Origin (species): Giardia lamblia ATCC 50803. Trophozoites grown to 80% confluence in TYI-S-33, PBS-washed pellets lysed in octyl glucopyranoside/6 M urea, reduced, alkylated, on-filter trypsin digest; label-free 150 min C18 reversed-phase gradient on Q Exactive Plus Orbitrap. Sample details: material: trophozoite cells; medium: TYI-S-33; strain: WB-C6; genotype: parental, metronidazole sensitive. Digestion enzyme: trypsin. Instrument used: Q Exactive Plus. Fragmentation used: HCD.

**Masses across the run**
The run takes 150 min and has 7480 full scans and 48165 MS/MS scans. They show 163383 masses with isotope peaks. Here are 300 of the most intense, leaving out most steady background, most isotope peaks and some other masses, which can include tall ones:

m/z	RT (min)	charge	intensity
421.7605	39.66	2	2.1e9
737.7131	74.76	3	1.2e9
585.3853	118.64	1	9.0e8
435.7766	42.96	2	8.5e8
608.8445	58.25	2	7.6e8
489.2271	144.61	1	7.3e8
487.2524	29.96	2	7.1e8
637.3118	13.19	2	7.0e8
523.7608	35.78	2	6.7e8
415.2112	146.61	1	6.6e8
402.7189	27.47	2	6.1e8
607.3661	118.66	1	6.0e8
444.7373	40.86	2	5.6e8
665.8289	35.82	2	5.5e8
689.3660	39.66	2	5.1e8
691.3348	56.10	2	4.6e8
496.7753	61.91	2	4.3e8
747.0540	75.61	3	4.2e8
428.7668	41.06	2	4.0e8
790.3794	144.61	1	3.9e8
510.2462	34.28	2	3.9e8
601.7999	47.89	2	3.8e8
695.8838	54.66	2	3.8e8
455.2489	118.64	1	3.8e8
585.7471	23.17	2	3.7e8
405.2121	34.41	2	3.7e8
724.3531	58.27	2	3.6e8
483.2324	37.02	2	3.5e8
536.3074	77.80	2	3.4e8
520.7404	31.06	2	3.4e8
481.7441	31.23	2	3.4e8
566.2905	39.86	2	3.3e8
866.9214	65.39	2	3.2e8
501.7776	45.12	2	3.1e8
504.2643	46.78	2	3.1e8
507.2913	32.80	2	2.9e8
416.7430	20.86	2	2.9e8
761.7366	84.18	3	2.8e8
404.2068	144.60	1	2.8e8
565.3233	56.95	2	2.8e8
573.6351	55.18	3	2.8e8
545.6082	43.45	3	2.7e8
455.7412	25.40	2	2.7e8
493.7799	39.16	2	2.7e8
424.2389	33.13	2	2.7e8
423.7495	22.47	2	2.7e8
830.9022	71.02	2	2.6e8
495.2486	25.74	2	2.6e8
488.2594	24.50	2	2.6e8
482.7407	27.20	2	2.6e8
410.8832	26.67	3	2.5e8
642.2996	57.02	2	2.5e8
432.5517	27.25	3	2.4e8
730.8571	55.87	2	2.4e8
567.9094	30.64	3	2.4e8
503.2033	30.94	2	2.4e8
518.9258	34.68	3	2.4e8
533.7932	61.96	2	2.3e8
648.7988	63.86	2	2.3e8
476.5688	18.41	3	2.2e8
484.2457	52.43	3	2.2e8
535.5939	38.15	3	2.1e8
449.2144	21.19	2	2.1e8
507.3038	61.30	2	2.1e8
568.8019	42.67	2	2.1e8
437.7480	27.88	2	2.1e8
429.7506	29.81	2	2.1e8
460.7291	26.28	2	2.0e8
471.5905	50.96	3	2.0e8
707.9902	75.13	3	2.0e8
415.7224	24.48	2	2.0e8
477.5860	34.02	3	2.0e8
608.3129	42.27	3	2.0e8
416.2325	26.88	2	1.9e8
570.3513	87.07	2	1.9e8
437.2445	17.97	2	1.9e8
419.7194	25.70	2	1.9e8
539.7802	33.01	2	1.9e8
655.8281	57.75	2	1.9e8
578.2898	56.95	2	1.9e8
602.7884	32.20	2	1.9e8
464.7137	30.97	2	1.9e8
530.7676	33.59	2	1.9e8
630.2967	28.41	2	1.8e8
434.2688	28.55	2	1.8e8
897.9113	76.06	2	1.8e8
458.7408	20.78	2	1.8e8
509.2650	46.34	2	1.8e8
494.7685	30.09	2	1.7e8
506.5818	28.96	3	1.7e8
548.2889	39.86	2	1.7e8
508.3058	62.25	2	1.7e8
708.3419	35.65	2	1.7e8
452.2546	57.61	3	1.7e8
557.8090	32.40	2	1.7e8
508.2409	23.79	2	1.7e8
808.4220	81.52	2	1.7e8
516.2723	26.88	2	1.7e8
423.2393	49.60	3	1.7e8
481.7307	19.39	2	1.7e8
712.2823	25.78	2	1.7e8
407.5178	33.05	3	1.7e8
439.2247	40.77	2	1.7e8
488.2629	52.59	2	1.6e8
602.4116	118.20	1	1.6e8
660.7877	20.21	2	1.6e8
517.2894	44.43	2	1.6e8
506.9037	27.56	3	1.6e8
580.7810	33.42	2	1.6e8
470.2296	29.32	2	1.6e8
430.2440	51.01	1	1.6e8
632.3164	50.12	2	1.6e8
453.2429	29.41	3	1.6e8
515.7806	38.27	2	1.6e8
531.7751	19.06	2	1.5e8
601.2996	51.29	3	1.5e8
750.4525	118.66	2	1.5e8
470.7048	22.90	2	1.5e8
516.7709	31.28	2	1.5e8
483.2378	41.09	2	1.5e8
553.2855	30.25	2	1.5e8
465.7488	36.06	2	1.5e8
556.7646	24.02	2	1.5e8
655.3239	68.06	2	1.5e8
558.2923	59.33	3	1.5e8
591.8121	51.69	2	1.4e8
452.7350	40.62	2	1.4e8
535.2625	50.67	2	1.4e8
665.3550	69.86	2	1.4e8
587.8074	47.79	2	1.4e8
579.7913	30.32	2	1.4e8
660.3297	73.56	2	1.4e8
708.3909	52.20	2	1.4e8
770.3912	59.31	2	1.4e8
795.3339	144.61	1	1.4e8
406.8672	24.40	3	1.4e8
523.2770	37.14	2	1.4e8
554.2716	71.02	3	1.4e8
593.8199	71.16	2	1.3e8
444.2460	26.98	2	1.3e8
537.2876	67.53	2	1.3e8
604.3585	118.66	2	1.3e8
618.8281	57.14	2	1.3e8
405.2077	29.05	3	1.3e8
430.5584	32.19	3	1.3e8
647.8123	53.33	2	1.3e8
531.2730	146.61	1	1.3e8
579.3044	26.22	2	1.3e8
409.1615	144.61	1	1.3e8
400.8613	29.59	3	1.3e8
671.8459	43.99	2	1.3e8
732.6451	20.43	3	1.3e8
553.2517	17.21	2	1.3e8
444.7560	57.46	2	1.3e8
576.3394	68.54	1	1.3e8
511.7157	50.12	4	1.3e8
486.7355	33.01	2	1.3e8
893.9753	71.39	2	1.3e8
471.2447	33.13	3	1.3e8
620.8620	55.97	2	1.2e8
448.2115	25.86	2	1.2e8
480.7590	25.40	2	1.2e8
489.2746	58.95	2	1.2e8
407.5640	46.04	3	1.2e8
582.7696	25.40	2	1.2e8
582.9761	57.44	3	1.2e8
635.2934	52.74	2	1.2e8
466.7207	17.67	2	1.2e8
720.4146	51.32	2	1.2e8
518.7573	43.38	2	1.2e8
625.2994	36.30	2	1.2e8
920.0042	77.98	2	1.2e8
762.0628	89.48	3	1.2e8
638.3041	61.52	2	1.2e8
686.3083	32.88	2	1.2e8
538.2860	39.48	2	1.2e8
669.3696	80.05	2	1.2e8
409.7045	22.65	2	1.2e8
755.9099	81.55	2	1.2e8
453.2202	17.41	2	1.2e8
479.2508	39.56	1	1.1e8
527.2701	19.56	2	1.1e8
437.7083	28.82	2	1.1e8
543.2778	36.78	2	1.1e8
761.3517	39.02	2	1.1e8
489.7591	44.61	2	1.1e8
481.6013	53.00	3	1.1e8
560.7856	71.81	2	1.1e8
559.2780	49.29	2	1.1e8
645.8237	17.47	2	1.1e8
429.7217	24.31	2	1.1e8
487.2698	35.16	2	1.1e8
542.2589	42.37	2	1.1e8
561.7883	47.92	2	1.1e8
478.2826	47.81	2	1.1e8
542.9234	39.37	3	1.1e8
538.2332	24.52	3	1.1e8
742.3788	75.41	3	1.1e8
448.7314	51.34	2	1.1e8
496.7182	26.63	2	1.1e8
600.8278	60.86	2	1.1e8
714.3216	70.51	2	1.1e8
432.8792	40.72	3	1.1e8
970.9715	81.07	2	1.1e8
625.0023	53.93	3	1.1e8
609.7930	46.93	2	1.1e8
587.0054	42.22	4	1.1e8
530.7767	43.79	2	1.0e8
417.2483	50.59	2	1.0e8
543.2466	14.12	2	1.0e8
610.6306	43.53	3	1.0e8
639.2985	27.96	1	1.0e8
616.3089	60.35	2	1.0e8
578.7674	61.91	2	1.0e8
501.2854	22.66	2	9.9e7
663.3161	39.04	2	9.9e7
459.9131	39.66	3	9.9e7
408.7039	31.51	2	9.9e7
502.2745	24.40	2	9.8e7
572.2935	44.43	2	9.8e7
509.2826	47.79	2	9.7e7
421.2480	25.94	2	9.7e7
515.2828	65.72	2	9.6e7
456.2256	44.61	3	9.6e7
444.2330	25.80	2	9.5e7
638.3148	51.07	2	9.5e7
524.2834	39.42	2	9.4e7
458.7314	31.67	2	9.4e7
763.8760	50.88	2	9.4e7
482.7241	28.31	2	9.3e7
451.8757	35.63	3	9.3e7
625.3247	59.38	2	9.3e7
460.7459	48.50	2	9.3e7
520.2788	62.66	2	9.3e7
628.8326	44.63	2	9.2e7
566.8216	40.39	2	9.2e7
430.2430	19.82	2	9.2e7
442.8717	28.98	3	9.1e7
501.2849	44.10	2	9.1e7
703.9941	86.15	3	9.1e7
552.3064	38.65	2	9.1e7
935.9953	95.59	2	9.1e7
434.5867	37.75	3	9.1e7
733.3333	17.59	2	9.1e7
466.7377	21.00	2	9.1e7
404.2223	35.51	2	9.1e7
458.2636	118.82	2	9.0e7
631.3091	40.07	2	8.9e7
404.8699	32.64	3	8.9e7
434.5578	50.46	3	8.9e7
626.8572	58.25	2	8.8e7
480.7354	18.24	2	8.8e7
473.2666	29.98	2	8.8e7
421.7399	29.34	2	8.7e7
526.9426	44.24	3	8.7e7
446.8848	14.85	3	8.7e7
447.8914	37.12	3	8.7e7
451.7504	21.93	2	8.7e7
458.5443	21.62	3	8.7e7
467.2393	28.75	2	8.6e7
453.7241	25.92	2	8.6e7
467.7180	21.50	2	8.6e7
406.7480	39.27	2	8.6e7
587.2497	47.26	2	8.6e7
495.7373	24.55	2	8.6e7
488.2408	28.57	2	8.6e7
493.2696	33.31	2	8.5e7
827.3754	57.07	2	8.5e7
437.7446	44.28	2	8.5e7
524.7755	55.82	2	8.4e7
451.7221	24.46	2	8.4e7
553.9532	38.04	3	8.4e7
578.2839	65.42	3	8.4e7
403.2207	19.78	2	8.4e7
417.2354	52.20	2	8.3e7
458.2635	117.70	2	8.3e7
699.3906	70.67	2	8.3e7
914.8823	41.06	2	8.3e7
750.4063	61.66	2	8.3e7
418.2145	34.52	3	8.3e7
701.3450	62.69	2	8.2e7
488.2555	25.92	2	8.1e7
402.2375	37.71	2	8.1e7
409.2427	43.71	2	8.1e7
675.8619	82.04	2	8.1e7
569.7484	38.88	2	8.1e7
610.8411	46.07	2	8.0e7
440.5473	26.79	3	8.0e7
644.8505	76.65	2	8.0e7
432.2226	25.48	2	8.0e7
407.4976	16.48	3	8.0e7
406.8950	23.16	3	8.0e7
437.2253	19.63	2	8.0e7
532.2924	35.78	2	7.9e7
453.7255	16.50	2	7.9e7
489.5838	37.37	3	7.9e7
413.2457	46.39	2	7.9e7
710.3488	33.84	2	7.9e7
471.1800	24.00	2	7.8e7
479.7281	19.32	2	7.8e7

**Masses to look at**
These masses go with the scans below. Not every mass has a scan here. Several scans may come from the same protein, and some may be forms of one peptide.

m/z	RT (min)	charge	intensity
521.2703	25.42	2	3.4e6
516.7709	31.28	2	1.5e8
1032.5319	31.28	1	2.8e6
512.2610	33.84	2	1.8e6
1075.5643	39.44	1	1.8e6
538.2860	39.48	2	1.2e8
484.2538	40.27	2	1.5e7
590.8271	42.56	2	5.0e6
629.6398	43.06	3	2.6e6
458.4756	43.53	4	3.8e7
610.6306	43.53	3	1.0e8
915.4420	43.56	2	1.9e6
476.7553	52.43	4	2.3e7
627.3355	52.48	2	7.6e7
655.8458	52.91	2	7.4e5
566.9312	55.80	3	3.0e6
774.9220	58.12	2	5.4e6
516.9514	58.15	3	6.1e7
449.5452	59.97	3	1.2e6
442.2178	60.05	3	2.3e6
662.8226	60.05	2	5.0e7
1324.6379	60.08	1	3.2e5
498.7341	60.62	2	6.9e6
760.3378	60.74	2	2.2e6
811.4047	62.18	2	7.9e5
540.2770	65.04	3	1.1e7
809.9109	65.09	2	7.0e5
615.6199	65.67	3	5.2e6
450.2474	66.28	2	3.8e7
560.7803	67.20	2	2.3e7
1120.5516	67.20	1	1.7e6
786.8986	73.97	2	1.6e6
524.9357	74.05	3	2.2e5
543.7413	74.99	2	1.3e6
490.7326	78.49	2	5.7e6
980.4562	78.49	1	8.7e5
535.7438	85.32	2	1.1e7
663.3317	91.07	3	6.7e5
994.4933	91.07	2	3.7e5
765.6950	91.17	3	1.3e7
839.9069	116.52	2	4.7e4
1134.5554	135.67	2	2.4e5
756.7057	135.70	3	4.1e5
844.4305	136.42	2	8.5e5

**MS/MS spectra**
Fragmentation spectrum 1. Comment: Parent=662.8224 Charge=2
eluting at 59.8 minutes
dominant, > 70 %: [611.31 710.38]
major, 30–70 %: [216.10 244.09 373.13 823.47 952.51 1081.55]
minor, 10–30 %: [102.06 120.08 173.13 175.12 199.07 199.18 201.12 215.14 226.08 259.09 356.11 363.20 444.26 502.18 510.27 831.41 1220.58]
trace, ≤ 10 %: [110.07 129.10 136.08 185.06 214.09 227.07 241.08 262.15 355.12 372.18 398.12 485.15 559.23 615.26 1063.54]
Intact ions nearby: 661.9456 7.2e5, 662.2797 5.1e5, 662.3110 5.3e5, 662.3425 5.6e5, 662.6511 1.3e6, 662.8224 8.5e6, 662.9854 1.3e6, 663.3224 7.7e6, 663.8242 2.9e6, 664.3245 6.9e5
Assignment: NEEELVTFTSR [almost certain, 99%]
Interpreted peaks:
  102.06 immonium E
  120.08 immonium F
  173.13 int VT-CO
  175.12 y1
  201.12 int VT
  216.10 a2
  226.08 b2-H2O
  227.07 b2-NH3
  241.08 int EE-H2O
  244.09 b2
  259.09 int EE
  262.15 y2
  355.12 b3-H2O
  356.11 b3-NH3
  363.20 y3
  372.18 int EEL
  373.13 b3
  485.15 b4-NH3
  502.18 b4
  510.27 y4
  611.31 y5
  615.26 b5
  710.38 y6
  823.47 y7
  952.51 y8
  1063.54 y9-H2O
  1081.55 y9

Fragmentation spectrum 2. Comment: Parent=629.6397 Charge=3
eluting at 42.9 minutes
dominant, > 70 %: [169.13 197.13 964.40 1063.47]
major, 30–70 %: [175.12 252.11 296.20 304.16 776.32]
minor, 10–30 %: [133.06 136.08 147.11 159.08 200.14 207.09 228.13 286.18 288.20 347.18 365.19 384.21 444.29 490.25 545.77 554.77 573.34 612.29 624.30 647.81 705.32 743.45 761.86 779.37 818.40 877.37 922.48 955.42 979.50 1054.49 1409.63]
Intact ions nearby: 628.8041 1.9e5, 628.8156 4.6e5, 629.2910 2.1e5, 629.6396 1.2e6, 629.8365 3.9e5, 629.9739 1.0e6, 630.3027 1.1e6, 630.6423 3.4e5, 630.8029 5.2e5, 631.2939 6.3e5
Assignment: HNLIDADEPDH[+57.0215]EAVVR [about even, 60%] / HNLLDADEPDH[+57.0215]EAVVR [less likely, 10%] / something else [less likely, 30%]
Mass alone cannot separate the I and L versions.
Interpreted peaks (top candidate):
  175.12 y1
  252.11 b2
  347.18 b3-H2O
  384.21 y6++
  444.29 y4
  490.25 y8++
  545.77 y9-H2O++
  554.77 y9++
  573.34 y5
  612.29 y10++
  647.81 y11++
  705.32 y12++
  761.86 y13++
  779.37 b7
  818.40 y14++
  979.50 y8
  1409.63 y12

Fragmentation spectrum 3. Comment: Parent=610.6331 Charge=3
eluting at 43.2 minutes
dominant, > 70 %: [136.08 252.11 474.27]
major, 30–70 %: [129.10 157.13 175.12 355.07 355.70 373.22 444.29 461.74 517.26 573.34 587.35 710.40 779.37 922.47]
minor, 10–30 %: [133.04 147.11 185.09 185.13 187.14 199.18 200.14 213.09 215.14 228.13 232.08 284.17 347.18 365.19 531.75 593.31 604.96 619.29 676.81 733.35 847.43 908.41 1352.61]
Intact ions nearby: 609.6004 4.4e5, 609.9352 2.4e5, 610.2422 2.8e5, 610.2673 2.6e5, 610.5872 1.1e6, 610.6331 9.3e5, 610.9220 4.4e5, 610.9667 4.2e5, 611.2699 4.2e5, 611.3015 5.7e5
Assignment: HNLIDADEPDHEAVVR [more likely than not, 80%] / HNLLDADEPDHEAVVR [less likely, 20%]
Mass alone cannot separate the I and L versions.
Interpreted peaks (top candidate):
  175.12 y1
  185.09 int PD-CO
  200.14 int NL-CO
  213.09 int PD
  228.13 int NL
  252.11 b2
  347.18 b3-H2O
  355.70 y6++
  365.19 b3
  444.29 y4
  461.74 y8++
  517.26 y9-H2O++
  573.34 y5
  604.96 p-NH3+++
  619.29 y11++
  676.81 y12++
  710.40 y6
  733.35 y13++
  779.37 b7
  908.41 b8
  922.47 y8
  1352.61 y12

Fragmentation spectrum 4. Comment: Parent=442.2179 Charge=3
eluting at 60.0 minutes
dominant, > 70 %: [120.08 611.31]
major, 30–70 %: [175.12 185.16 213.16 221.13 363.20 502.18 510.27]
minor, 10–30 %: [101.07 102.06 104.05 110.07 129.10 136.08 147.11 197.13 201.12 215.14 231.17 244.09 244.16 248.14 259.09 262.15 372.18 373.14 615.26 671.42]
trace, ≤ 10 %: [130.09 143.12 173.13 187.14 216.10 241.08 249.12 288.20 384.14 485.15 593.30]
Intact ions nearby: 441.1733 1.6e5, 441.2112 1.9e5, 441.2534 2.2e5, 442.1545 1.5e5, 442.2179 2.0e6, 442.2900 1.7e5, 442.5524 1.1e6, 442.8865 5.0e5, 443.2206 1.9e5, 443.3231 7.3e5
The same neutral mass as scan 1, in a different charge state and at about the same time. The peaks in common include that scan's b3, b4, b5, y1, y2, y3, y4 and y5.
Assignment: NEEELVTFTSR [almost certain, 99%]
Interpreted peaks:
  102.06 immonium E
  120.08 immonium F
  173.13 int VT-CO
  175.12 y1
  185.16 int LV-CO
  201.12 int VT
  213.16 int LV
  216.10 a2
  241.08 int EE-H2O
  244.09 b2
  259.09 int EE
  262.15 y2
  363.20 y3
  372.18 int EEL
  373.14 b3
  485.15 b4-NH3
  502.18 b4
  510.27 y4
  593.30 y5-H2O
  611.31 y5
  615.26 b5

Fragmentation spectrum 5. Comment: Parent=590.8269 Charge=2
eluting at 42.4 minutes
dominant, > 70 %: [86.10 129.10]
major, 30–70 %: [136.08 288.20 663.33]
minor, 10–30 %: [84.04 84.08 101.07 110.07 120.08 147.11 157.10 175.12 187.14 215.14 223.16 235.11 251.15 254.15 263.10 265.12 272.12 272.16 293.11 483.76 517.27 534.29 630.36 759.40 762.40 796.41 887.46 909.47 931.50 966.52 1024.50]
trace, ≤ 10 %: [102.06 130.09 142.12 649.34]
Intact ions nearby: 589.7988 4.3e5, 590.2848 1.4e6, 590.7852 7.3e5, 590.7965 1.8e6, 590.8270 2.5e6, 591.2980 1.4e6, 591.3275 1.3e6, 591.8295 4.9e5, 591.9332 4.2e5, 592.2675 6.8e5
Assignment: ITGLFHDLHK [almost certain, 99%]
Interpreted peaks:
  84.08 immonium K-NH3
  86.10 immonium L/I
  110.07 immonium H
  120.08 immonium F
  129.10 y1-H2O
  130.09 y1-NH3
  147.11 y1
  187.14 a2
  215.14 b2
  254.15 b3-H2O
  272.16 b3
  483.76 y8++
  534.29 y9++
  649.34 y5
  796.41 y6
  966.52 y8
Likely interfering peptide: GVDFVSEQTAK [z=2] - b2 157.10, b3 272.12, y6 663.33, y7 762.40, y9 1024.50

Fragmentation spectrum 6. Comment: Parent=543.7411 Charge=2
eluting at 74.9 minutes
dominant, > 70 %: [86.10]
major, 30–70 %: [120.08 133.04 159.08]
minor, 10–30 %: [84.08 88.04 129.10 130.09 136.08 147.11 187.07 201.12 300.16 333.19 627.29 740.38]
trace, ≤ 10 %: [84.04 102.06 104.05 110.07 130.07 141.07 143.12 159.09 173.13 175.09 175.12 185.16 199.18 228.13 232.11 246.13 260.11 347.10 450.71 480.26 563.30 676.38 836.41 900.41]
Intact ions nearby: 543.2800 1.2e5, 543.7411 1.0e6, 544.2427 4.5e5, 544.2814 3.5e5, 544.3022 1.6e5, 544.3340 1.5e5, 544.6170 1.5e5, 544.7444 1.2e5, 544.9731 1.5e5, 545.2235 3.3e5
Assignment: DAC[+57.0215]LM[+15.9949]FWK [almost certain, 99%]
Interpreted peaks:
  84.08 immonium K-NH3
  86.10 immonium L/I
  88.04 a1
  104.05 immonium M
  120.08 immonium F
  129.10 y1-H2O
  130.09 y1-NH3
  133.04 immonium C(cam)
  147.11 y1
  159.08 a2
  159.09 immonium W
  187.07 b2
  333.19 y2
  347.10 b3
  450.71 y6++
  480.26 y3
  563.30 y4-CH4SO
  627.29 y4
  676.38 y5-CH4SO
  740.38 y5
  836.41 y6-CH4SO
  900.41 y6

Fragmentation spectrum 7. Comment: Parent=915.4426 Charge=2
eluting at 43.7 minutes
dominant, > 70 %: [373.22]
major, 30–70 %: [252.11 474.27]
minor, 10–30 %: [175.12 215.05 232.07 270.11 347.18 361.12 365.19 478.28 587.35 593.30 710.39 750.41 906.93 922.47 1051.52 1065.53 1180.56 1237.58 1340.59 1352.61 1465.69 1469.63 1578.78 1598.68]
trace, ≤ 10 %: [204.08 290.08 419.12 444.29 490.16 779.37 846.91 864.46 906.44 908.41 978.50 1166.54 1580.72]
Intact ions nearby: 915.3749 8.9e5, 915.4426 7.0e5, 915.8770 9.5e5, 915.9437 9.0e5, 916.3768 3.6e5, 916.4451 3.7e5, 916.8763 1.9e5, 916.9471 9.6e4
Assignment: HNLIDADEPDHEAVVR [more likely than not, 80%] / HNLLDADEPDHEAVVR [less likely, 20%]
Mass alone cannot separate the I and L versions.
Interpreted peaks (top candidate):
  175.12 y1
  252.11 b2
  347.18 b3-H2O
  365.19 b3
  444.29 y4
  478.28 b4
  593.30 b5
  710.39 y6
  779.37 b7
  846.91 y15++
  906.44 p-H2O++
  906.93 p-NH3++
  908.41 b8
  922.47 y8
  1051.52 y9
  1166.54 y10
  1237.58 y11
  1352.61 y12
  1465.69 y13
  1578.78 y14

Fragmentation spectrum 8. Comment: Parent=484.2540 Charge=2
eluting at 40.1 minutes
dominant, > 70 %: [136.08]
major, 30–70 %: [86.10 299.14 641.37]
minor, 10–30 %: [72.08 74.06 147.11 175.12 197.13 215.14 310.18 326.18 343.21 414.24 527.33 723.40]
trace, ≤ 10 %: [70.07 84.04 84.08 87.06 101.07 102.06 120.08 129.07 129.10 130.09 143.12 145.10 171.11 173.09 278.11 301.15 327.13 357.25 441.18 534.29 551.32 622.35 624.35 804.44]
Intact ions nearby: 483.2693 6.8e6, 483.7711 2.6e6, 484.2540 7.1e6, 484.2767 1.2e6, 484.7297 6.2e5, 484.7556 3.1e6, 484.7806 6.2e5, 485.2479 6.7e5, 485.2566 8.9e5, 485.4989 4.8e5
Assignment: YYNLAPAR [almost certain, 99%]
Interpreted peaks:
  70.07 immonium P
  86.10 immonium L/I
  87.06 immonium N
  136.08 immonium Y
  175.12 y1
  278.11 int YN
  299.14 a2
  327.13 b2
  343.21 y3
  414.24 y4
  441.18 b3
  527.33 y5
  624.35 y6-NH3
  641.37 y6
  804.44 y7

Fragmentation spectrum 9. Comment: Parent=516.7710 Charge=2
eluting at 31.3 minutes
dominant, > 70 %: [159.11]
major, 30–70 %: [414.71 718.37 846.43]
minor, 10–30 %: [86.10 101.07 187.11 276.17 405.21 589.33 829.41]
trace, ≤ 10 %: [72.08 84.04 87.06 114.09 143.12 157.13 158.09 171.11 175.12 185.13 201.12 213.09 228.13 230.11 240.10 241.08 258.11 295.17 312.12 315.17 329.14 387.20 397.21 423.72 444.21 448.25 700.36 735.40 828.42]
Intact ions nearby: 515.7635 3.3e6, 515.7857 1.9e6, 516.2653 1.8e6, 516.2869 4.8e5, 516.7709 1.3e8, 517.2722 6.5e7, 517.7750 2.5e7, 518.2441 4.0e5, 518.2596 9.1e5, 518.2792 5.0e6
Assignment: SVQEAIETR [almost certain, 99%]
Interpreted peaks:
  72.08 immonium V
  84.04 immonium E-H2O
  86.10 immonium L/I
  101.07 immonium Q
  157.13 int AI-CO
  158.09 y1-NH3
  159.11 a2
  175.12 y1
  185.13 int AI
  187.11 b2
  228.13 int VQ
  230.11 int QE-CO
  240.10 int QE-H2O
  258.11 int QE
  276.17 y2
  295.17 y5++
  315.17 b3
  329.14 int QEA
  387.20 y3-H2O
  405.21 y3
  414.71 y7-H2O++
  423.72 y7++
  444.21 b4
  589.33 y5
  700.36 y6-H2O
  718.37 y6
  828.42 y7-H2O
  829.41 y7-NH3
  846.43 y7

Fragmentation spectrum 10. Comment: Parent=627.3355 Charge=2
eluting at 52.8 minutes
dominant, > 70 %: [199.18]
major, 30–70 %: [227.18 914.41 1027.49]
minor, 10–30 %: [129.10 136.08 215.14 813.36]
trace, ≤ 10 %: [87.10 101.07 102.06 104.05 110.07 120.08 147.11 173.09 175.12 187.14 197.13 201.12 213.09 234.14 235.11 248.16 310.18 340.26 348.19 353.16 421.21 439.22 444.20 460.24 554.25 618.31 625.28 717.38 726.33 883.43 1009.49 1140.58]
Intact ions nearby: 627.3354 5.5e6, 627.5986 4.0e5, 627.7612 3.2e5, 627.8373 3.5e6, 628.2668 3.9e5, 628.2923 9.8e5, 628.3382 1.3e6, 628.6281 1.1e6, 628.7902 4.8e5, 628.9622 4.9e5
Assignment: LIITSTADEYK [more likely than not, 80%] / LLITSTADEYK [less likely, 20%]
Mass alone cannot separate the I and L versions.
Interpreted peaks (top candidate):
  102.06 immonium E
  129.10 y1-H2O
  136.08 immonium Y
  147.11 y1
  173.09 int TA
  187.14 int IT-CO
  197.13 int IT-H2O
  199.18 a2
  215.14 int IT
  227.18 b2
  310.18 y2
  340.26 b3
  421.21 y3-H2O
  439.22 y3
  554.25 y4
  625.28 y5
  726.33 y6
  813.36 y7
  914.41 y8
  1009.49 y9-H2O
  1027.49 y9
  1140.58 y10

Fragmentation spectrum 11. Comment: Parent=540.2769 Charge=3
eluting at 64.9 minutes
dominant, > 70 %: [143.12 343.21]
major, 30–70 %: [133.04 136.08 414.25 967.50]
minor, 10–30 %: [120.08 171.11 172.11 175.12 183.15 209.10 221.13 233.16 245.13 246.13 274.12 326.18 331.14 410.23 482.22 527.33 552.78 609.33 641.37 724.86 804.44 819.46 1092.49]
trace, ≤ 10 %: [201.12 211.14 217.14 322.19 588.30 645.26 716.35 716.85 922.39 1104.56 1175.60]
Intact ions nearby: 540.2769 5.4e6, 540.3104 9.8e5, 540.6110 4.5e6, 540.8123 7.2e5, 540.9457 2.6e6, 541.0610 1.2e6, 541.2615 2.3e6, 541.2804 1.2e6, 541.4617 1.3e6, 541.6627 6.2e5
Against scan 8, this peptide measures about 651.32 Da heavier. The peaks in common include that scan's y1, y3, y4, y5, y6 and y7. Moved by the same mass: scan 8's b3 to 1092.49 (b9 here).
Assignment: GLC[+57.0215]IAHYYNLAPAR [almost certain, 99%]
Interpreted peaks:
  133.04 immonium C(cam)
  136.08 immonium Y
  143.12 a2
  171.11 b2
  172.11 y3++
  175.12 y1
  209.10 int AH
  246.13 int LC[+57.0215]-CO
  274.12 int LC[+57.0215]
  322.19 int IAH
  326.18 y3-NH3
  331.14 b3
  343.21 y3
  414.25 y4
  482.22 int C[+57.0215]IAH
  527.33 y5
  552.78 y9++
  588.30 y10++
  641.37 y6
  716.35 y12-NH3++
  716.85 y12-NH3++ 13C
  724.86 y12++
  804.44 y7
  967.50 y8
  1092.49 b9
  1104.56 y9
  1175.60 y10

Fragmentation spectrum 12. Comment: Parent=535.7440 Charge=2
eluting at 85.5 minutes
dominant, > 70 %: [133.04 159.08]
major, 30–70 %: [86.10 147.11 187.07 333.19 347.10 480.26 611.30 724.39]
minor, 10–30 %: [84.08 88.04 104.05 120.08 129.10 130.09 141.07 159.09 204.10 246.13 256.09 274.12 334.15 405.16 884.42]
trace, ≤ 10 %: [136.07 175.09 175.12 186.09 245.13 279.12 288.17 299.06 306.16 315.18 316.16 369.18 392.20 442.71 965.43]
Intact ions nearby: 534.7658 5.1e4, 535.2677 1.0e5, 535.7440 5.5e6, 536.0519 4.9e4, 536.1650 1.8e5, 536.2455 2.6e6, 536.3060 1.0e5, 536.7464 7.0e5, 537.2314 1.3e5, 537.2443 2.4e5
Compared with scan 6, this peptide measures about 15.99 Da lighter. The peaks in common include scan 6's b2, b3, y1, y2 and y3. Shifted by that mass, divided by the ion's charge: that scan's y4 to 611.30, y5 to 724.39, y6 to 884.42, y6++ to 442.71.
Assignment: DAC[+57.0215]LMFWK [almost certain, 99%]
Interpreted peaks:
  84.08 immonium K-NH3
  86.10 immonium L/I
  88.04 a1
  104.05 immonium M
  120.08 immonium F
  129.10 y1-H2O
  130.09 y1-NH3
  133.04 immonium C(cam)
  147.11 y1
  159.08 a2
  159.09 immonium W
  187.07 b2
  245.13 int LM
  246.13 int C[+57.0215]L-CO
  274.12 int C[+57.0215]L
  279.12 int MF
  306.16 int FW-CO
  315.18 y2-H2O
  316.16 y2-NH3
  333.19 y2
  334.15 int FW
  347.10 b3
  392.20 int LMF
  405.16 int C[+57.0215]LM
  442.71 y6++
  480.26 y3
  611.30 y4
  724.39 y5
  884.42 y6

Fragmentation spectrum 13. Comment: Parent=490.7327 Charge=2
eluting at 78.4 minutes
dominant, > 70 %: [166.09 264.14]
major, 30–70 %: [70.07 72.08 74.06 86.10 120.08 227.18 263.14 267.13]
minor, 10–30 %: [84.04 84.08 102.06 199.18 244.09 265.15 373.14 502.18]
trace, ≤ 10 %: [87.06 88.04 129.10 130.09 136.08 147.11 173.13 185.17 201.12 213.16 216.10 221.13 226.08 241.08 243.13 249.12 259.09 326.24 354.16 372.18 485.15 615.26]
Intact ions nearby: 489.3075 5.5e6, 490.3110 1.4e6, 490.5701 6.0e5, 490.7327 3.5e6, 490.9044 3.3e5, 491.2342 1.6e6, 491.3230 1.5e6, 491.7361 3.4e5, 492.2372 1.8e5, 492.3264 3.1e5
Relative to scan 1, the neutral mass is about 344.18 Da lighter. The peaks in common include that scan's b2, b3, b4 and b5. Moved by the same mass: scan 1's y4 to 166.09 (y1 here), y5 to 267.13 (y2 here).
Assignment: NEEELVTF [almost certain, 99%]
Interpreted peaks:
  72.08 immonium V
  74.06 immonium T
  84.04 immonium E-H2O
  86.10 immonium L/I
  87.06 a1
  102.06 immonium E
  120.08 immonium F
  166.09 y1
  173.13 int VT-CO
  185.17 int LV-CO
  201.12 int VT
  213.16 int LV
  216.10 a2
  226.08 b2-H2O
  241.08 int EE-H2O
  243.13 int EL
  244.09 b2
  249.12 y2-H2O
  259.09 int EE
  267.13 y2
  354.16 int EEL-H2O
  372.18 int EEL
  373.14 b3
  485.15 b4-NH3
  502.18 b4
  615.26 b5

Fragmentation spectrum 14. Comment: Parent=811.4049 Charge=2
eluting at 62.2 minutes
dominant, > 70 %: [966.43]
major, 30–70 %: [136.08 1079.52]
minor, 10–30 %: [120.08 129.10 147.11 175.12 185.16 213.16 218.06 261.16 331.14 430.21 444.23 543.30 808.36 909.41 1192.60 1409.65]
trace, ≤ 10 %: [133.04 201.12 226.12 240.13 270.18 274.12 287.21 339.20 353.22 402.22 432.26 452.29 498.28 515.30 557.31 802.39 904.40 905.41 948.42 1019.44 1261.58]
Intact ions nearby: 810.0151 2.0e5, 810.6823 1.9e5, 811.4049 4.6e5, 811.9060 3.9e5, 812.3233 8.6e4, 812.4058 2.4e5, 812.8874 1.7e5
Assignment: VLGC[+57.0215]LIGTC[+57.0215]SEGTVR [almost certain, 99%]
Interpreted peaks:
  133.04 immonium C(cam)
  175.12 y1
  185.16 a2
  201.12 int TV
  213.16 b2
  218.06 int GC[+57.0215]
  270.18 b3
  274.12 int C[+57.0215]L
  331.14 int LGC[+57.0215]
  402.22 a4
  430.21 b4
  432.26 y4
  444.23 int LGC[+57.0215]L
  515.30 a5
  543.30 b5
  808.36 y7
  909.41 y8
  948.42 y9-H2O
  966.43 y9
  1079.52 y10
  1192.60 y11
  1409.65 y13

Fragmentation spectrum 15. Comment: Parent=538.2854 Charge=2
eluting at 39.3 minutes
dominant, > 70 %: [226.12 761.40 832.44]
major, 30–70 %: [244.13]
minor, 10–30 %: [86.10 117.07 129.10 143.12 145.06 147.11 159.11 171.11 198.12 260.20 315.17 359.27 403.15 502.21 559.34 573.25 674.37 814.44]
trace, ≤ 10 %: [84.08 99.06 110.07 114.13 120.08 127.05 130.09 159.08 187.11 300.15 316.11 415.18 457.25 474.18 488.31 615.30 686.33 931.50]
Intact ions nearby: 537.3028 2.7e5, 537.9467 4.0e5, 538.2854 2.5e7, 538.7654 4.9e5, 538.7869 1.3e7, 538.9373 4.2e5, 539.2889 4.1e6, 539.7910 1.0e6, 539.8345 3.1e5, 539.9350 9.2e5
Assignment: GSVASDAEVLK [almost certain, 99%]
Interpreted peaks:
  84.08 immonium K-NH3
  86.10 immonium L/I
  117.07 a2
  127.05 b2-H2O
  129.10 y1-H2O
  130.09 y1-NH3
  143.12 int VA-CO
  145.06 b2
  147.11 y1
  159.08 int AS
  159.11 int SV-CO
  171.11 int VA
  187.11 int SV
  226.12 b3-H2O
  244.13 b3
  260.20 y2
  300.15 int AEV
  315.17 b4
  316.11 int DAE
  359.27 y3
  403.15 int SDAE
  415.18 int DAEV
  457.25 y9-H2O++
  488.31 y4
  559.34 y5
  674.37 y6
  761.40 y7
  814.44 y8-H2O
  832.44 y8

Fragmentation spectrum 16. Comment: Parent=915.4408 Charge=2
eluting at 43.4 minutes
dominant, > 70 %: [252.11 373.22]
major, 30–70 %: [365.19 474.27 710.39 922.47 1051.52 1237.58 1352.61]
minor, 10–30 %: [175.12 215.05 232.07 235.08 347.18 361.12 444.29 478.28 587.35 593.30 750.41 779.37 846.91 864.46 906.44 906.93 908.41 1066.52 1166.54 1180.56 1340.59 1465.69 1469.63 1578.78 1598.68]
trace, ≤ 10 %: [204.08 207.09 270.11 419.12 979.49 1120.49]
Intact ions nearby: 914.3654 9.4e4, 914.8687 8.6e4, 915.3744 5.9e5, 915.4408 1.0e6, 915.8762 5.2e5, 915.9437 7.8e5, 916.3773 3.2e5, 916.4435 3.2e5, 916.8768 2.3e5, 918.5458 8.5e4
Assignment: HNLIDADEPDHEAVVR [more likely than not, 80%] / HNLLDADEPDHEAVVR [less likely, 20%]
Mass alone cannot separate the I and L versions.
Interpreted peaks (top candidate):
  175.12 y1
  235.08 b2-NH3
  252.11 b2
  347.18 b3-H2O
  365.19 b3
  444.29 y4
  478.28 b4
  593.30 b5
  710.39 y6
  779.37 b7
  846.91 y15++
  906.44 p-H2O++
  906.93 p-NH3++
  908.41 b8
  922.47 y8
  1051.52 y9
  1120.49 b10
  1166.54 y10
  1237.58 y11
  1352.61 y12
  1465.69 y13
  1578.78 y14

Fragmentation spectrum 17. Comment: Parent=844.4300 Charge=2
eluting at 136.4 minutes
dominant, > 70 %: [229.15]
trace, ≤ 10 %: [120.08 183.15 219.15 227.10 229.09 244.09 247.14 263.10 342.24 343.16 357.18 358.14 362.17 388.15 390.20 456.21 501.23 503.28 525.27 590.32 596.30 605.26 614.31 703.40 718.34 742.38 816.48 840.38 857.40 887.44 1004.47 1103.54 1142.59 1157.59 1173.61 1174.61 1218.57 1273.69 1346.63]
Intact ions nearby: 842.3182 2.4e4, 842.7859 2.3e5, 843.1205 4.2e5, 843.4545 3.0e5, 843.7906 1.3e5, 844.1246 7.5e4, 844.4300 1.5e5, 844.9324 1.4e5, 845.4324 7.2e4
Assignment: TGNDLLQDFVDQIPL [almost certain, 99%]
Interpreted peaks:
  120.08 immonium F
  219.15 int FV-CO
  229.15 y2
  244.09 int QD
  247.14 int FV
  263.10 int DF
  342.24 y3
  343.16 int NDL
  357.18 int LQD
  362.17 int DFV
  388.15 b4
  501.23 b5
  596.30 b6-H2O
  614.31 b6
  742.38 b7
  840.38 b8-NH3
  857.40 b8
  1004.47 b9
  1103.54 b10
  1218.57 b11
  1346.63 b12

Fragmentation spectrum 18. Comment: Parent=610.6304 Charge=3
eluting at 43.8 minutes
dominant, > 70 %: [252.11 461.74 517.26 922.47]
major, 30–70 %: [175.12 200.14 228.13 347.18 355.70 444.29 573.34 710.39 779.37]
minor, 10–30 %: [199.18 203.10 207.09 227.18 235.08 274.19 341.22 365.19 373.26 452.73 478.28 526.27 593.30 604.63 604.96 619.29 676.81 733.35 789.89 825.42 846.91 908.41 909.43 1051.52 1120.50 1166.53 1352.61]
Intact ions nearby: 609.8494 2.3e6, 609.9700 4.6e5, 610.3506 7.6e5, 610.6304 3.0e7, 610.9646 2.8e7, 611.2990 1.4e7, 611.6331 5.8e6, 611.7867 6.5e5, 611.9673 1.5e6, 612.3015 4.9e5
Assignment: HNLIDADEPDHEAVVR [more likely than not, 80%] / HNLLDADEPDHEAVVR [less likely, 20%]
Mass alone cannot separate the I and L versions.
Interpreted peaks (top candidate):
  175.12 y1
  199.18 int LI-CO
  200.14 int NL-CO
  227.18 int LI
  228.13 int NL
  235.08 b2-NH3
  252.11 b2
  274.19 y2
  341.22 int NLI
  347.18 b3-H2O
  355.70 y6++
  365.19 b3
  373.26 y3
  444.29 y4
  452.73 y8-H2O++
  461.74 y8++
  478.28 b4
  517.26 y9-H2O++
  526.27 y9++
  573.34 y5
  593.30 b5
  604.63 p-H2O+++
  604.96 p-NH3+++
  619.29 y11++
  676.81 y12++
  710.39 y6
  733.35 y13++
  779.37 b7
  789.89 y14++
  825.42 y7
  846.91 y15++
  908.41 b8
  922.47 y8
  1051.52 y9
  1120.50 b10
  1352.61 y12

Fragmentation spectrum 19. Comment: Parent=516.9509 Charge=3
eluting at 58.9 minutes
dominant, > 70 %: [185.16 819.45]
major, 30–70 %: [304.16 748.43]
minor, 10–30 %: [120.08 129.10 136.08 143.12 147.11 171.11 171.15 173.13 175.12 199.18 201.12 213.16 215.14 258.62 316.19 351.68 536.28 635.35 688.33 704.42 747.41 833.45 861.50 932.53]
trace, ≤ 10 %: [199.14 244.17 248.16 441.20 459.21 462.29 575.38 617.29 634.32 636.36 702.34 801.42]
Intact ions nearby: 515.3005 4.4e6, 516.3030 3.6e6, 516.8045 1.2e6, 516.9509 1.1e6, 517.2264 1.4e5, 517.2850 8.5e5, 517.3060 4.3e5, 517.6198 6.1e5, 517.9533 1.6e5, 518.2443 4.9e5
Assignment: AIHDVVLIATPDER [almost certain, 99%]
Interpreted peaks:
  175.12 y1
  258.62 y4++
  304.16 y2
  536.28 b5
  617.29 y5
  635.35 b6
  688.33 y6
  748.43 b7
  801.42 y7

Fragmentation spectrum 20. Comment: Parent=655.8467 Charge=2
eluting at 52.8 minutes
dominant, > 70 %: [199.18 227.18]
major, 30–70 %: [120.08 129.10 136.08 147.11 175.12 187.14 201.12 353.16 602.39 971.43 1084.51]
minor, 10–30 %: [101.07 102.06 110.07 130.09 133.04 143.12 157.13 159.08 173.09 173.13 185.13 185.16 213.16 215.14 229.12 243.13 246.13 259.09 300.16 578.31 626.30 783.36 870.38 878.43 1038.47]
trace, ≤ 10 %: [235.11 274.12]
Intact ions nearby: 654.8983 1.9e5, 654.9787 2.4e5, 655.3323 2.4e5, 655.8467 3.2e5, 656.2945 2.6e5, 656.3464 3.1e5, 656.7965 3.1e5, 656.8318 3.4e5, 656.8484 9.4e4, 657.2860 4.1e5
Assignment: LIITSTAD[+57.0215]EYK [less likely, 35%] / LIITSTADE[+57.0215]YK [less likely, 30%] / LLITSTADE[+57.0215]YK [less likely, 5%] / something else [less likely, 30%]
Interpreted peaks (top candidate):
  102.06 immonium E
  129.10 y1-H2O
  130.09 y1-NH3
  136.08 immonium Y
  147.11 y1
  199.18 a2
  227.18 b2
  783.36 y6
  870.38 y7
  971.43 y8
  1084.51 y9

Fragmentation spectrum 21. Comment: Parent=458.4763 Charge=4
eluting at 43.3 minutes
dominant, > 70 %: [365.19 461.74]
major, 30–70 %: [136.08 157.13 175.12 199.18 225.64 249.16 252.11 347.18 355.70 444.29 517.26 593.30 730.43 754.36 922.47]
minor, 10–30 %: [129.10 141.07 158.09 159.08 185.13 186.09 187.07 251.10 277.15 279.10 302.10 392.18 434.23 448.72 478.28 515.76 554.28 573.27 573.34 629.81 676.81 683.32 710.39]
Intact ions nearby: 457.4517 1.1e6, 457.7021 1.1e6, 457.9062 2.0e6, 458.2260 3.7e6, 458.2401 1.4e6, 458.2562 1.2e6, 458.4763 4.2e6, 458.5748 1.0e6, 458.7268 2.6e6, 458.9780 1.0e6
Assignment: HNLIDADEPDHEAVVR isolated at M+1 [more likely than not, 80%] / HNLLDADEPDHEAVVR isolated at M+1 [less likely, 15%]
Mass alone cannot separate the I and L versions.
Interpreted peaks (top candidate):
  158.09 y1-NH3
  159.08 int DA-CO
  175.12 y1
  187.07 int DA
  252.11 b2
  302.10 int DAD
  347.18 b3-H2O
  355.70 y6++
  365.19 b3
  444.29 y4
  461.74 y8++
  478.28 b4
  517.26 y9-H2O++
  573.34 y5
  593.30 b5
  676.81 y12++
  710.39 y6
  922.47 y8

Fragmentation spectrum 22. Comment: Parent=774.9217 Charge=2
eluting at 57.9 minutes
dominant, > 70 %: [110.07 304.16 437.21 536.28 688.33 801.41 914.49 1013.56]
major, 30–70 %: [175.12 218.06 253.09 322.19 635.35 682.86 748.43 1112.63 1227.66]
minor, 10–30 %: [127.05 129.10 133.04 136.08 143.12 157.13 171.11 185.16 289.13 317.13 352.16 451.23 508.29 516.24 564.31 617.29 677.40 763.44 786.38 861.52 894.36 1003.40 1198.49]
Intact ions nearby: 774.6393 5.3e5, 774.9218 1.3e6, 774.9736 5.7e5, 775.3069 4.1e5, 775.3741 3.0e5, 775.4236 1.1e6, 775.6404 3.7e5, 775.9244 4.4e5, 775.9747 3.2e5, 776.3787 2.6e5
The same neutral mass as scan 19, at another charge. The peaks in common include scan 19's b5, b6, b7, y1, y2, y5, y6 and y7.
Assignment: AIHDVVLIATPDER [almost certain, 99%]
Interpreted peaks:
  110.07 immonium H
  157.13 a2
  175.12 y1
  253.09 int HD
  304.16 y2
  322.19 b3
  352.16 int HDV
  437.21 b4
  451.23 int HDVV
  508.29 a5
  516.24 y4
  536.28 b5
  617.29 y5
  635.35 b6
  682.86 y12++
  688.33 y6
  748.43 b7
  801.41 y7
  861.52 b8
  914.49 y8
  1013.56 y9
  1112.63 y10
  1227.66 y11

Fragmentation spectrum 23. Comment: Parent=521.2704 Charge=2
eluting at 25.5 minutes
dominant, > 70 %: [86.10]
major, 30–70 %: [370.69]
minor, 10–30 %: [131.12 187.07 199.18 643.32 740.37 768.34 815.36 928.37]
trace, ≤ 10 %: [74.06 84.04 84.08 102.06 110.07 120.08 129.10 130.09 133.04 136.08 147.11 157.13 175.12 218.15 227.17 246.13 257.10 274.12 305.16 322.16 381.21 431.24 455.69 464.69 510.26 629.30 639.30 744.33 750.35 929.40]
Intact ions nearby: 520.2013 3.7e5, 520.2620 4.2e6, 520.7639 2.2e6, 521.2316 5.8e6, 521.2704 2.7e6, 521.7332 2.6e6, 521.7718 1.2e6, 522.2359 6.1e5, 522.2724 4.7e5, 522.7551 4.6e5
Assignment: ILADGGPENR [highly likely, 90%]
Interpreted peaks:
  84.04 immonium E-H2O
  86.10 immonium L/I
  102.06 immonium E
  175.12 y1
  199.18 a2
  227.17 b2
  629.30 y6
  744.33 y7
  815.36 y8

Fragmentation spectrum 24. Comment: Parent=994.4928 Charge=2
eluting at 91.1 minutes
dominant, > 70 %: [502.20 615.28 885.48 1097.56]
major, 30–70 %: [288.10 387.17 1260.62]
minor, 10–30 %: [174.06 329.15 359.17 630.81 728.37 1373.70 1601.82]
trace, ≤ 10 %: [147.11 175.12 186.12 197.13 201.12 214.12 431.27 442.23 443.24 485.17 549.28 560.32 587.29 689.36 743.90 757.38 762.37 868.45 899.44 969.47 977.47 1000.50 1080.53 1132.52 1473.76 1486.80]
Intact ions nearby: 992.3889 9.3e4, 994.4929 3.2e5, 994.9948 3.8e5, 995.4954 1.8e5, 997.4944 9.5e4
Assignment: [+42.0106]-MNVDLLYPDPVEEQRK [almost certain, 99%]
Interpreted peaks:
  147.11 y1
  174.06 b1
  186.12 int NV-CO
  197.13 int PV
  214.12 int NV
  288.10 b2
  329.15 int NVD
  359.17 a3
  387.17 b3
  431.27 y3
  442.23 int NVDL
  485.17 b4-NH3
  502.20 b4
  549.28 y9++
  560.32 y4
  587.29 a5
  615.28 b5
  630.81 y10++
  689.36 y5
  728.37 b6
  743.90 y12++
  868.45 y7-NH3
  885.48 y7
  1000.50 y8
  1080.53 y9-NH3
  1097.56 y9
  1260.62 y10
  1373.70 y11
  1486.80 y12
  1601.82 y13

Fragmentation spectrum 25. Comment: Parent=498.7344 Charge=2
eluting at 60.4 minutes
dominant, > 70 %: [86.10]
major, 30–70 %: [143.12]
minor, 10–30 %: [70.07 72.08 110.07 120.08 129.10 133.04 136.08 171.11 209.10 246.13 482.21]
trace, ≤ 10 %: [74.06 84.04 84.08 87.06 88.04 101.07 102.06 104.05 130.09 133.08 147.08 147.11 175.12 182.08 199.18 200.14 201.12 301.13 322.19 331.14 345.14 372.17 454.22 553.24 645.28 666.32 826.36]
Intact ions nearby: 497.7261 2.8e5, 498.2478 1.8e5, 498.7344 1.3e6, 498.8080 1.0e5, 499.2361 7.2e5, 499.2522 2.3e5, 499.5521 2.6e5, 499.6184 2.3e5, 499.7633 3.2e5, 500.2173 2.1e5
Compared with scan 11, this peptide measures about 622.35 Da lighter. Recurring here: scan 11's b2 and b3. Moved by the same mass: scan 11's y7 to 182.08 (y1 here), y8 to 345.14 (y2 here), y10 to 553.24 (y4 here).
Assignment: GLC[+57.0215]IAHYY [highly likely, 90%]
Interpreted peaks:
  86.10 immonium L/I
  110.07 immonium H
  133.04 immonium C(cam)
  136.08 immonium Y
  143.12 a2
  171.11 b2
  182.08 y1
  209.10 int AH
  301.13 int HY
  322.19 int IAH
  331.14 b3
  345.14 y2
  372.17 int AHY
  553.24 y4
  666.32 y5
  826.36 y6

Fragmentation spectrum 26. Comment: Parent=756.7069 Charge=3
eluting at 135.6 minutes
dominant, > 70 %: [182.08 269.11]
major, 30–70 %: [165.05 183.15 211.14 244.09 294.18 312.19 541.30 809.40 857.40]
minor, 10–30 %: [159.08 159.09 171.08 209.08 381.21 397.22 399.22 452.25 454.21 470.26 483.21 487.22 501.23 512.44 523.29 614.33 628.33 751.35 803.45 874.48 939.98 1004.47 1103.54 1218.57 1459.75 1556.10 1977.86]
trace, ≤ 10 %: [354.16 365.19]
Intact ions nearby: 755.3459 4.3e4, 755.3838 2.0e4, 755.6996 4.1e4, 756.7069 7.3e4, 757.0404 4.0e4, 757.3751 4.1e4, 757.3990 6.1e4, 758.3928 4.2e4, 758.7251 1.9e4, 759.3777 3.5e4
Compared with scan 17, this peptide measures about 580.25 Da heavier. Recurring here: that scan's b5, b6, b8, b9, b10 and b11. Moved by the same mass: that scan's y2 to 809.40 (y8 here).
Assignment: TGNDLLQDFVDQIPLTSAASY [almost certain, 99%]
Interpreted peaks:
  159.08 b2
  182.08 y1
  269.11 y2
  294.18 int PLT-H2O
  312.19 int PLT
  399.22 int PLTS
  470.26 int DLLQ
  483.21 b5-H2O
  501.23 b5
  541.30 int PLTSAA
  614.33 b6
  809.40 y8
  857.40 b8
  1004.47 b9
  1103.54 b10
  1218.57 b11

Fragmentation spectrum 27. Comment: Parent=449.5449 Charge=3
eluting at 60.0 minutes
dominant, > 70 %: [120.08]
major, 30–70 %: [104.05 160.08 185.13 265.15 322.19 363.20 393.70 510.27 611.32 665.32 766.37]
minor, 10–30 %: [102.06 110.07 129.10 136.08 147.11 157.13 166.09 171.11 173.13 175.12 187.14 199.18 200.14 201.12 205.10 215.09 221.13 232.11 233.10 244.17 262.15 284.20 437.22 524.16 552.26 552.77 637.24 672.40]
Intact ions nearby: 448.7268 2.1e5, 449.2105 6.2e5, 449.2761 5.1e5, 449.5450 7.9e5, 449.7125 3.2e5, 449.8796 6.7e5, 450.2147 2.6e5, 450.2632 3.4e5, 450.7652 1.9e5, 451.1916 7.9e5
Against scan 4, the neutral mass is about 21.98 Da heavier. The peaks in common include scan 4's y1, y2, y3, y4 and y5. Moved by the same mass: that scan's b4 to 524.16, b5 to 637.24.
Assignment: NEEELVTFTSR with a sodium ion in place of a proton (+21.982 Da) (unlocalised) [highly likely, 90%]
Interpreted peaks:
  102.06 immonium E
  120.08 immonium F
  175.12 y1
  262.15 y2
  363.20 y3
  510.27 y4
  524.16 b4
  611.32 y5
  637.24 b5

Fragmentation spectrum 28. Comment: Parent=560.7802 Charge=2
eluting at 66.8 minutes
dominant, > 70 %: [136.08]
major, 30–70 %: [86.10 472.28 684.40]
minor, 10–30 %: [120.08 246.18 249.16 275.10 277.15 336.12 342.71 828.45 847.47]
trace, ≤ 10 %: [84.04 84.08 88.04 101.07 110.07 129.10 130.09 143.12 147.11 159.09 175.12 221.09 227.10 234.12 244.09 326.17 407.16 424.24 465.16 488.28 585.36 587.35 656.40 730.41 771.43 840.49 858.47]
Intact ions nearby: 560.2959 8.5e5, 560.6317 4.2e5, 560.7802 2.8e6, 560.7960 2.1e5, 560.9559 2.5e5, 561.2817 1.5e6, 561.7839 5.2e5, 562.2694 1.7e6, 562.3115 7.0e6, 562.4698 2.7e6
Assignment: [+42.0106]-SYGDAIPEVK [almost certain, 99%]
Interpreted peaks:
  84.04 immonium E-H2O
  84.08 immonium K-NH3
  86.10 immonium L/I
  88.04 immonium D
  129.10 y1-H2O
  130.09 y1-NH3
  136.08 immonium Y
  147.11 y1
  221.09 int YG
  227.10 int PE
  244.09 int GDA
  246.18 y2
  275.10 b2-H2O
  326.17 int PEV
  336.12 int YGD
  407.16 int YGDA
  465.16 b4
  472.28 y4
  585.36 y5
  656.40 y6
  771.43 y7
  828.45 y8

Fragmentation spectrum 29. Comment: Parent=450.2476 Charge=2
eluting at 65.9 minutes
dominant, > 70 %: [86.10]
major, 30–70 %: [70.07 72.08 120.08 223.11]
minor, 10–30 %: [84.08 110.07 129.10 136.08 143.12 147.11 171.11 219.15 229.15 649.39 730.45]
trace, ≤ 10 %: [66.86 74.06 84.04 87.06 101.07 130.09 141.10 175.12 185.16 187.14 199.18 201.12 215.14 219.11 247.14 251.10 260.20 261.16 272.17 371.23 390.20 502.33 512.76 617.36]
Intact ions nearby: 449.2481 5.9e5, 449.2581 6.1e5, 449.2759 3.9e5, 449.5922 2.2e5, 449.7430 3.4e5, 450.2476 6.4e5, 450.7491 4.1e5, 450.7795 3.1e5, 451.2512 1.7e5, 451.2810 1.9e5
Assignment: SYFLEIK [more likely than not, 70%] / something else [less likely, 30%]
Interpreted peaks:
  84.04 immonium E-H2O
  84.08 immonium K-NH3
  86.10 immonium L/I
  120.08 immonium F
  129.10 y1-H2O
  130.09 y1-NH3
  136.08 immonium Y
  147.11 y1
  223.11 a2
  251.10 b2
  260.20 y2
  261.16 int FL
  371.23 y3-H2O
  390.20 int FLE
  649.39 y5

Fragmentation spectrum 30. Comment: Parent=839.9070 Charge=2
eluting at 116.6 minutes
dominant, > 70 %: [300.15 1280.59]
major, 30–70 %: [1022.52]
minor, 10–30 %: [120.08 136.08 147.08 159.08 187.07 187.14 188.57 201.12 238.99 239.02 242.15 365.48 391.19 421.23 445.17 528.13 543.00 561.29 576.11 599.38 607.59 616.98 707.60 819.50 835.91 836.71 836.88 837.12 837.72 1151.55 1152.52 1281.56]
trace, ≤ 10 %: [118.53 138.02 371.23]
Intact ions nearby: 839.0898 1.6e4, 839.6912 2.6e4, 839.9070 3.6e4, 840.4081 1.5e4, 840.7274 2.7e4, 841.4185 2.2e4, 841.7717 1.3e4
Assignment: DALVEEWFQAVESR [almost certain, 99%]
Interpreted peaks:
  120.08 immonium F
  159.08 a2
  187.07 b2
  300.15 b3
  391.19 y3
  445.17 int EEW
  1151.55 y9
  1280.59 y10

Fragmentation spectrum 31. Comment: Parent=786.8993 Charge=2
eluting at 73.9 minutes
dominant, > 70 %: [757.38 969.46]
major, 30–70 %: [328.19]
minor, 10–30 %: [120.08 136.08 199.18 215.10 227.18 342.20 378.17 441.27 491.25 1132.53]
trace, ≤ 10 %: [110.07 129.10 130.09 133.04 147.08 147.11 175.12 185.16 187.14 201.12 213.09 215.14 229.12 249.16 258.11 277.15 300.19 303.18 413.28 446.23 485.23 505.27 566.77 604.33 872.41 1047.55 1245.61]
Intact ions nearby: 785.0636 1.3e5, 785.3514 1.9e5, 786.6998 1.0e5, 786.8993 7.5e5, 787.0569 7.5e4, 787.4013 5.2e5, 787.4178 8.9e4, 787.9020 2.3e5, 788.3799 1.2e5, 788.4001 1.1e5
Assignment: VDLLYPDPVEEQR [almost certain, 99%]
Interpreted peaks:
  136.08 immonium Y
  175.12 y1
  199.18 int LL-CO
  201.12 int DL-CO
  213.09 int PD
  215.10 b2
  227.18 int LL
  229.12 int DL
  249.16 int LY-CO
  258.11 int EQ
  277.15 int LY
  300.19 a3
  303.18 y2
  328.19 b3
  342.20 int DLL
  413.28 a4
  441.27 b4
  485.23 y8++
  505.27 int DLLY
  566.77 y9++
  604.33 b5
  757.38 y6
  872.41 y7
  969.46 y8
  1132.53 y9
  1245.61 y10

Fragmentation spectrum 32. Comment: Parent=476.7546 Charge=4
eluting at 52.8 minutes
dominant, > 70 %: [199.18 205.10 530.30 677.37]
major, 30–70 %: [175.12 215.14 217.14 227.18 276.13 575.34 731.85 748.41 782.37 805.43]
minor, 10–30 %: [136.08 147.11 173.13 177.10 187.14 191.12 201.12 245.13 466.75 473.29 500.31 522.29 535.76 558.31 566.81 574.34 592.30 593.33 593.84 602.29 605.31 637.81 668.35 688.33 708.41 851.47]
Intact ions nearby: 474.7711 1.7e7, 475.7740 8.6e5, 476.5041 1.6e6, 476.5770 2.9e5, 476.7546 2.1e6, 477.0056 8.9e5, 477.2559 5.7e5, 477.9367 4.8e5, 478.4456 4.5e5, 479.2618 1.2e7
Assignment: LIITSTADEYKEINHR isolated at M+1 [more likely than not, 80%] / LLITSTADEYKEINHR isolated at M+1 [less likely, 15%]
Mass alone cannot separate the I and L versions.
Interpreted peaks (top candidate):
  136.08 immonium Y
  175.12 y1
  199.18 a2
  227.18 b2
  602.29 y9++
  637.81 y10++
  668.35 y5
  688.33 y11++
  731.85 y12++
  782.37 y13++

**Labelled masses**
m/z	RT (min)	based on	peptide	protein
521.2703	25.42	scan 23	ILADGGPENR	26S proteasome non-ATPase regulatory subunit 7 (A8BSR3)
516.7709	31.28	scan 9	SVQEAIETR	Alpha-11 giardin (E2RTU4)
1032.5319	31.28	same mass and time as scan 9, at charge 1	SVQEAIETR	Alpha-11 giardin (E2RTU4)
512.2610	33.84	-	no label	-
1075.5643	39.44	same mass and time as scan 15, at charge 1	GSVASDAEVLK	Alpha-11 giardin (E2RTU4)
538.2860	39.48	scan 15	GSVASDAEVLK	Alpha-11 giardin (E2RTU4)
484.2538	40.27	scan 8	YYNLAPAR	Alpha-11 giardin (E2RTU4)
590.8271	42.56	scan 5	ITGLFHDLHK	Alpha-11 giardin (E2RTU4)
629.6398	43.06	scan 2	HNLIDADEPDH[+57.0215]EAVVR (uncertain)	Alpha-11 giardin (E2RTU4), if the peptide is right
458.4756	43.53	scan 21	HNLIDADEPDHEAVVR isolated at M+1 (I or L uncertain)	Alpha-11 giardin (E2RTU4)
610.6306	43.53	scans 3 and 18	HNLIDADEPDHEAVVR (I or L uncertain)	Alpha-11 giardin (E2RTU4)
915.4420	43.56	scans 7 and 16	HNLIDADEPDHEAVVR (I or L uncertain)	Alpha-11 giardin (E2RTU4)
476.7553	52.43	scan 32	LIITSTADEYKEINHR isolated at M+1 (I or L uncertain)	Alpha-11 giardin (E2RTU4)
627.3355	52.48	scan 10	LIITSTADEYK (I or L uncertain)	Alpha-11 giardin (E2RTU4)
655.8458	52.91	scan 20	LIITSTAD[+57.0215]EYK (only a guess)	Alpha-11 giardin (E2RTU4), if the peptide is right
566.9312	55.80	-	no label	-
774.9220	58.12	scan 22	AIHDVVLIATPDER	Alpha-11 giardin (E2RTU4)
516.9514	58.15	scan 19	AIHDVVLIATPDER	Alpha-11 giardin (E2RTU4)
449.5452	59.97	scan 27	NEEELVTFTSR and a sodium ion in place of a proton (+21.982 Da), position not fixed by the fragments	Alpha-11 giardin (E2RTU4)
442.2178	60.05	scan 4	NEEELVTFTSR	Alpha-11 giardin (E2RTU4)
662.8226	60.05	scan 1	NEEELVTFTSR	Alpha-11 giardin (E2RTU4)
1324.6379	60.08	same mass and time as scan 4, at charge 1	NEEELVTFTSR	Alpha-11 giardin (E2RTU4)
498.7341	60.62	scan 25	GLC[+57.0215]IAHYY	Alpha-11 giardin (E2RTU4)
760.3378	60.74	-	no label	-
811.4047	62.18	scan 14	VLGC[+57.0215]LIGTC[+57.0215]SEGTVR	26S proteasome non-ATPase regulatory subunit 7 (A8BSR3)
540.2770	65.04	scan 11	GLC[+57.0215]IAHYYNLAPAR	Alpha-11 giardin (E2RTU4)
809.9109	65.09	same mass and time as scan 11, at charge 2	GLC[+57.0215]IAHYYNLAPAR	Alpha-11 giardin (E2RTU4)
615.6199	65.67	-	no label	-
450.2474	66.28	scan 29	SYFLEIK (uncertain)	Ribosomal protein S27 (A0ABF7PHF9), if the peptide is right
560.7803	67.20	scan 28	[+42.0106]-SYGDAIPEVK	Alpha-11 giardin (E2RTU4)
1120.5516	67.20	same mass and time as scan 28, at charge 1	[+42.0106]-SYGDAIPEVK	Alpha-11 giardin (E2RTU4)
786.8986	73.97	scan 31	VDLLYPDPVEEQR	Ribosomal protein S27 (A0ABF7PHF9)
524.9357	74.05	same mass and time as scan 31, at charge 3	VDLLYPDPVEEQR	Ribosomal protein S27 (A0ABF7PHF9)
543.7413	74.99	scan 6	DAC[+57.0215]LM[+15.9949]FWK	Alpha-11 giardin (E2RTU4)
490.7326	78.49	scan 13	NEEELVTF	Alpha-11 giardin (E2RTU4)
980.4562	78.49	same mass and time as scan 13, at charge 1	NEEELVTF	Alpha-11 giardin (E2RTU4)
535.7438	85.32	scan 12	DAC[+57.0215]LMFWK	Alpha-11 giardin (E2RTU4)
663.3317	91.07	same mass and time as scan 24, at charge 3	[+42.0106]-MNVDLLYPDPVEEQRK	Ribosomal protein S27 (A0ABF7PHF9)
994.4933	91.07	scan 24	[+42.0106]-MNVDLLYPDPVEEQRK	Ribosomal protein S27 (A0ABF7PHF9)
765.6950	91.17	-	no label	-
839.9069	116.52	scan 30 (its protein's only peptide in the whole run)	DALVEEWFQAVESR	Ankyrin repeat protein 1 (A0A644F3B7) (rests on one peptide)
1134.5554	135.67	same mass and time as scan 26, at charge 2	TGNDLLQDFVDQIPLTSAASY	Alpha-11 giardin (E2RTU4)
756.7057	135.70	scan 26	TGNDLLQDFVDQIPLTSAASY	Alpha-11 giardin (E2RTU4)
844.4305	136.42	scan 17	TGNDLLQDFVDQIPL	Alpha-11 giardin (E2RTU4)

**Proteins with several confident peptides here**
- Scans 1, 3, 4, 5, 6, 7, 8, 9, 10, 11, 12, 13, 15, 16, 17, 18, 19, 21, 22, 25, 26, 27, 28 and 32: 16 peptides of Alpha-11 giardin (GL50803_0017153, E2RTU4). These scans cover residues 2-11, 18-28, 93-106, 117-137, 151-193, 201-209, 218-231, 256-265 and 297-304 of its 307 residues. Scans 2 and 20 may belong here too.
- Scans 14 and 23: 2 peptides of 26S proteasome non-ATPase regulatory subunit 7 (GL50803_007896, A8BSR3). These scans cover residues 23-32 and 34-48 of its 286 residues.
- Scans 24 and 31: 2 peptides of Ribosomal protein S27 (GL50803_10780, A0ABF7PHF9). These scans cover residues 44-59 of its 124 residues. Scan 29 may belong here too.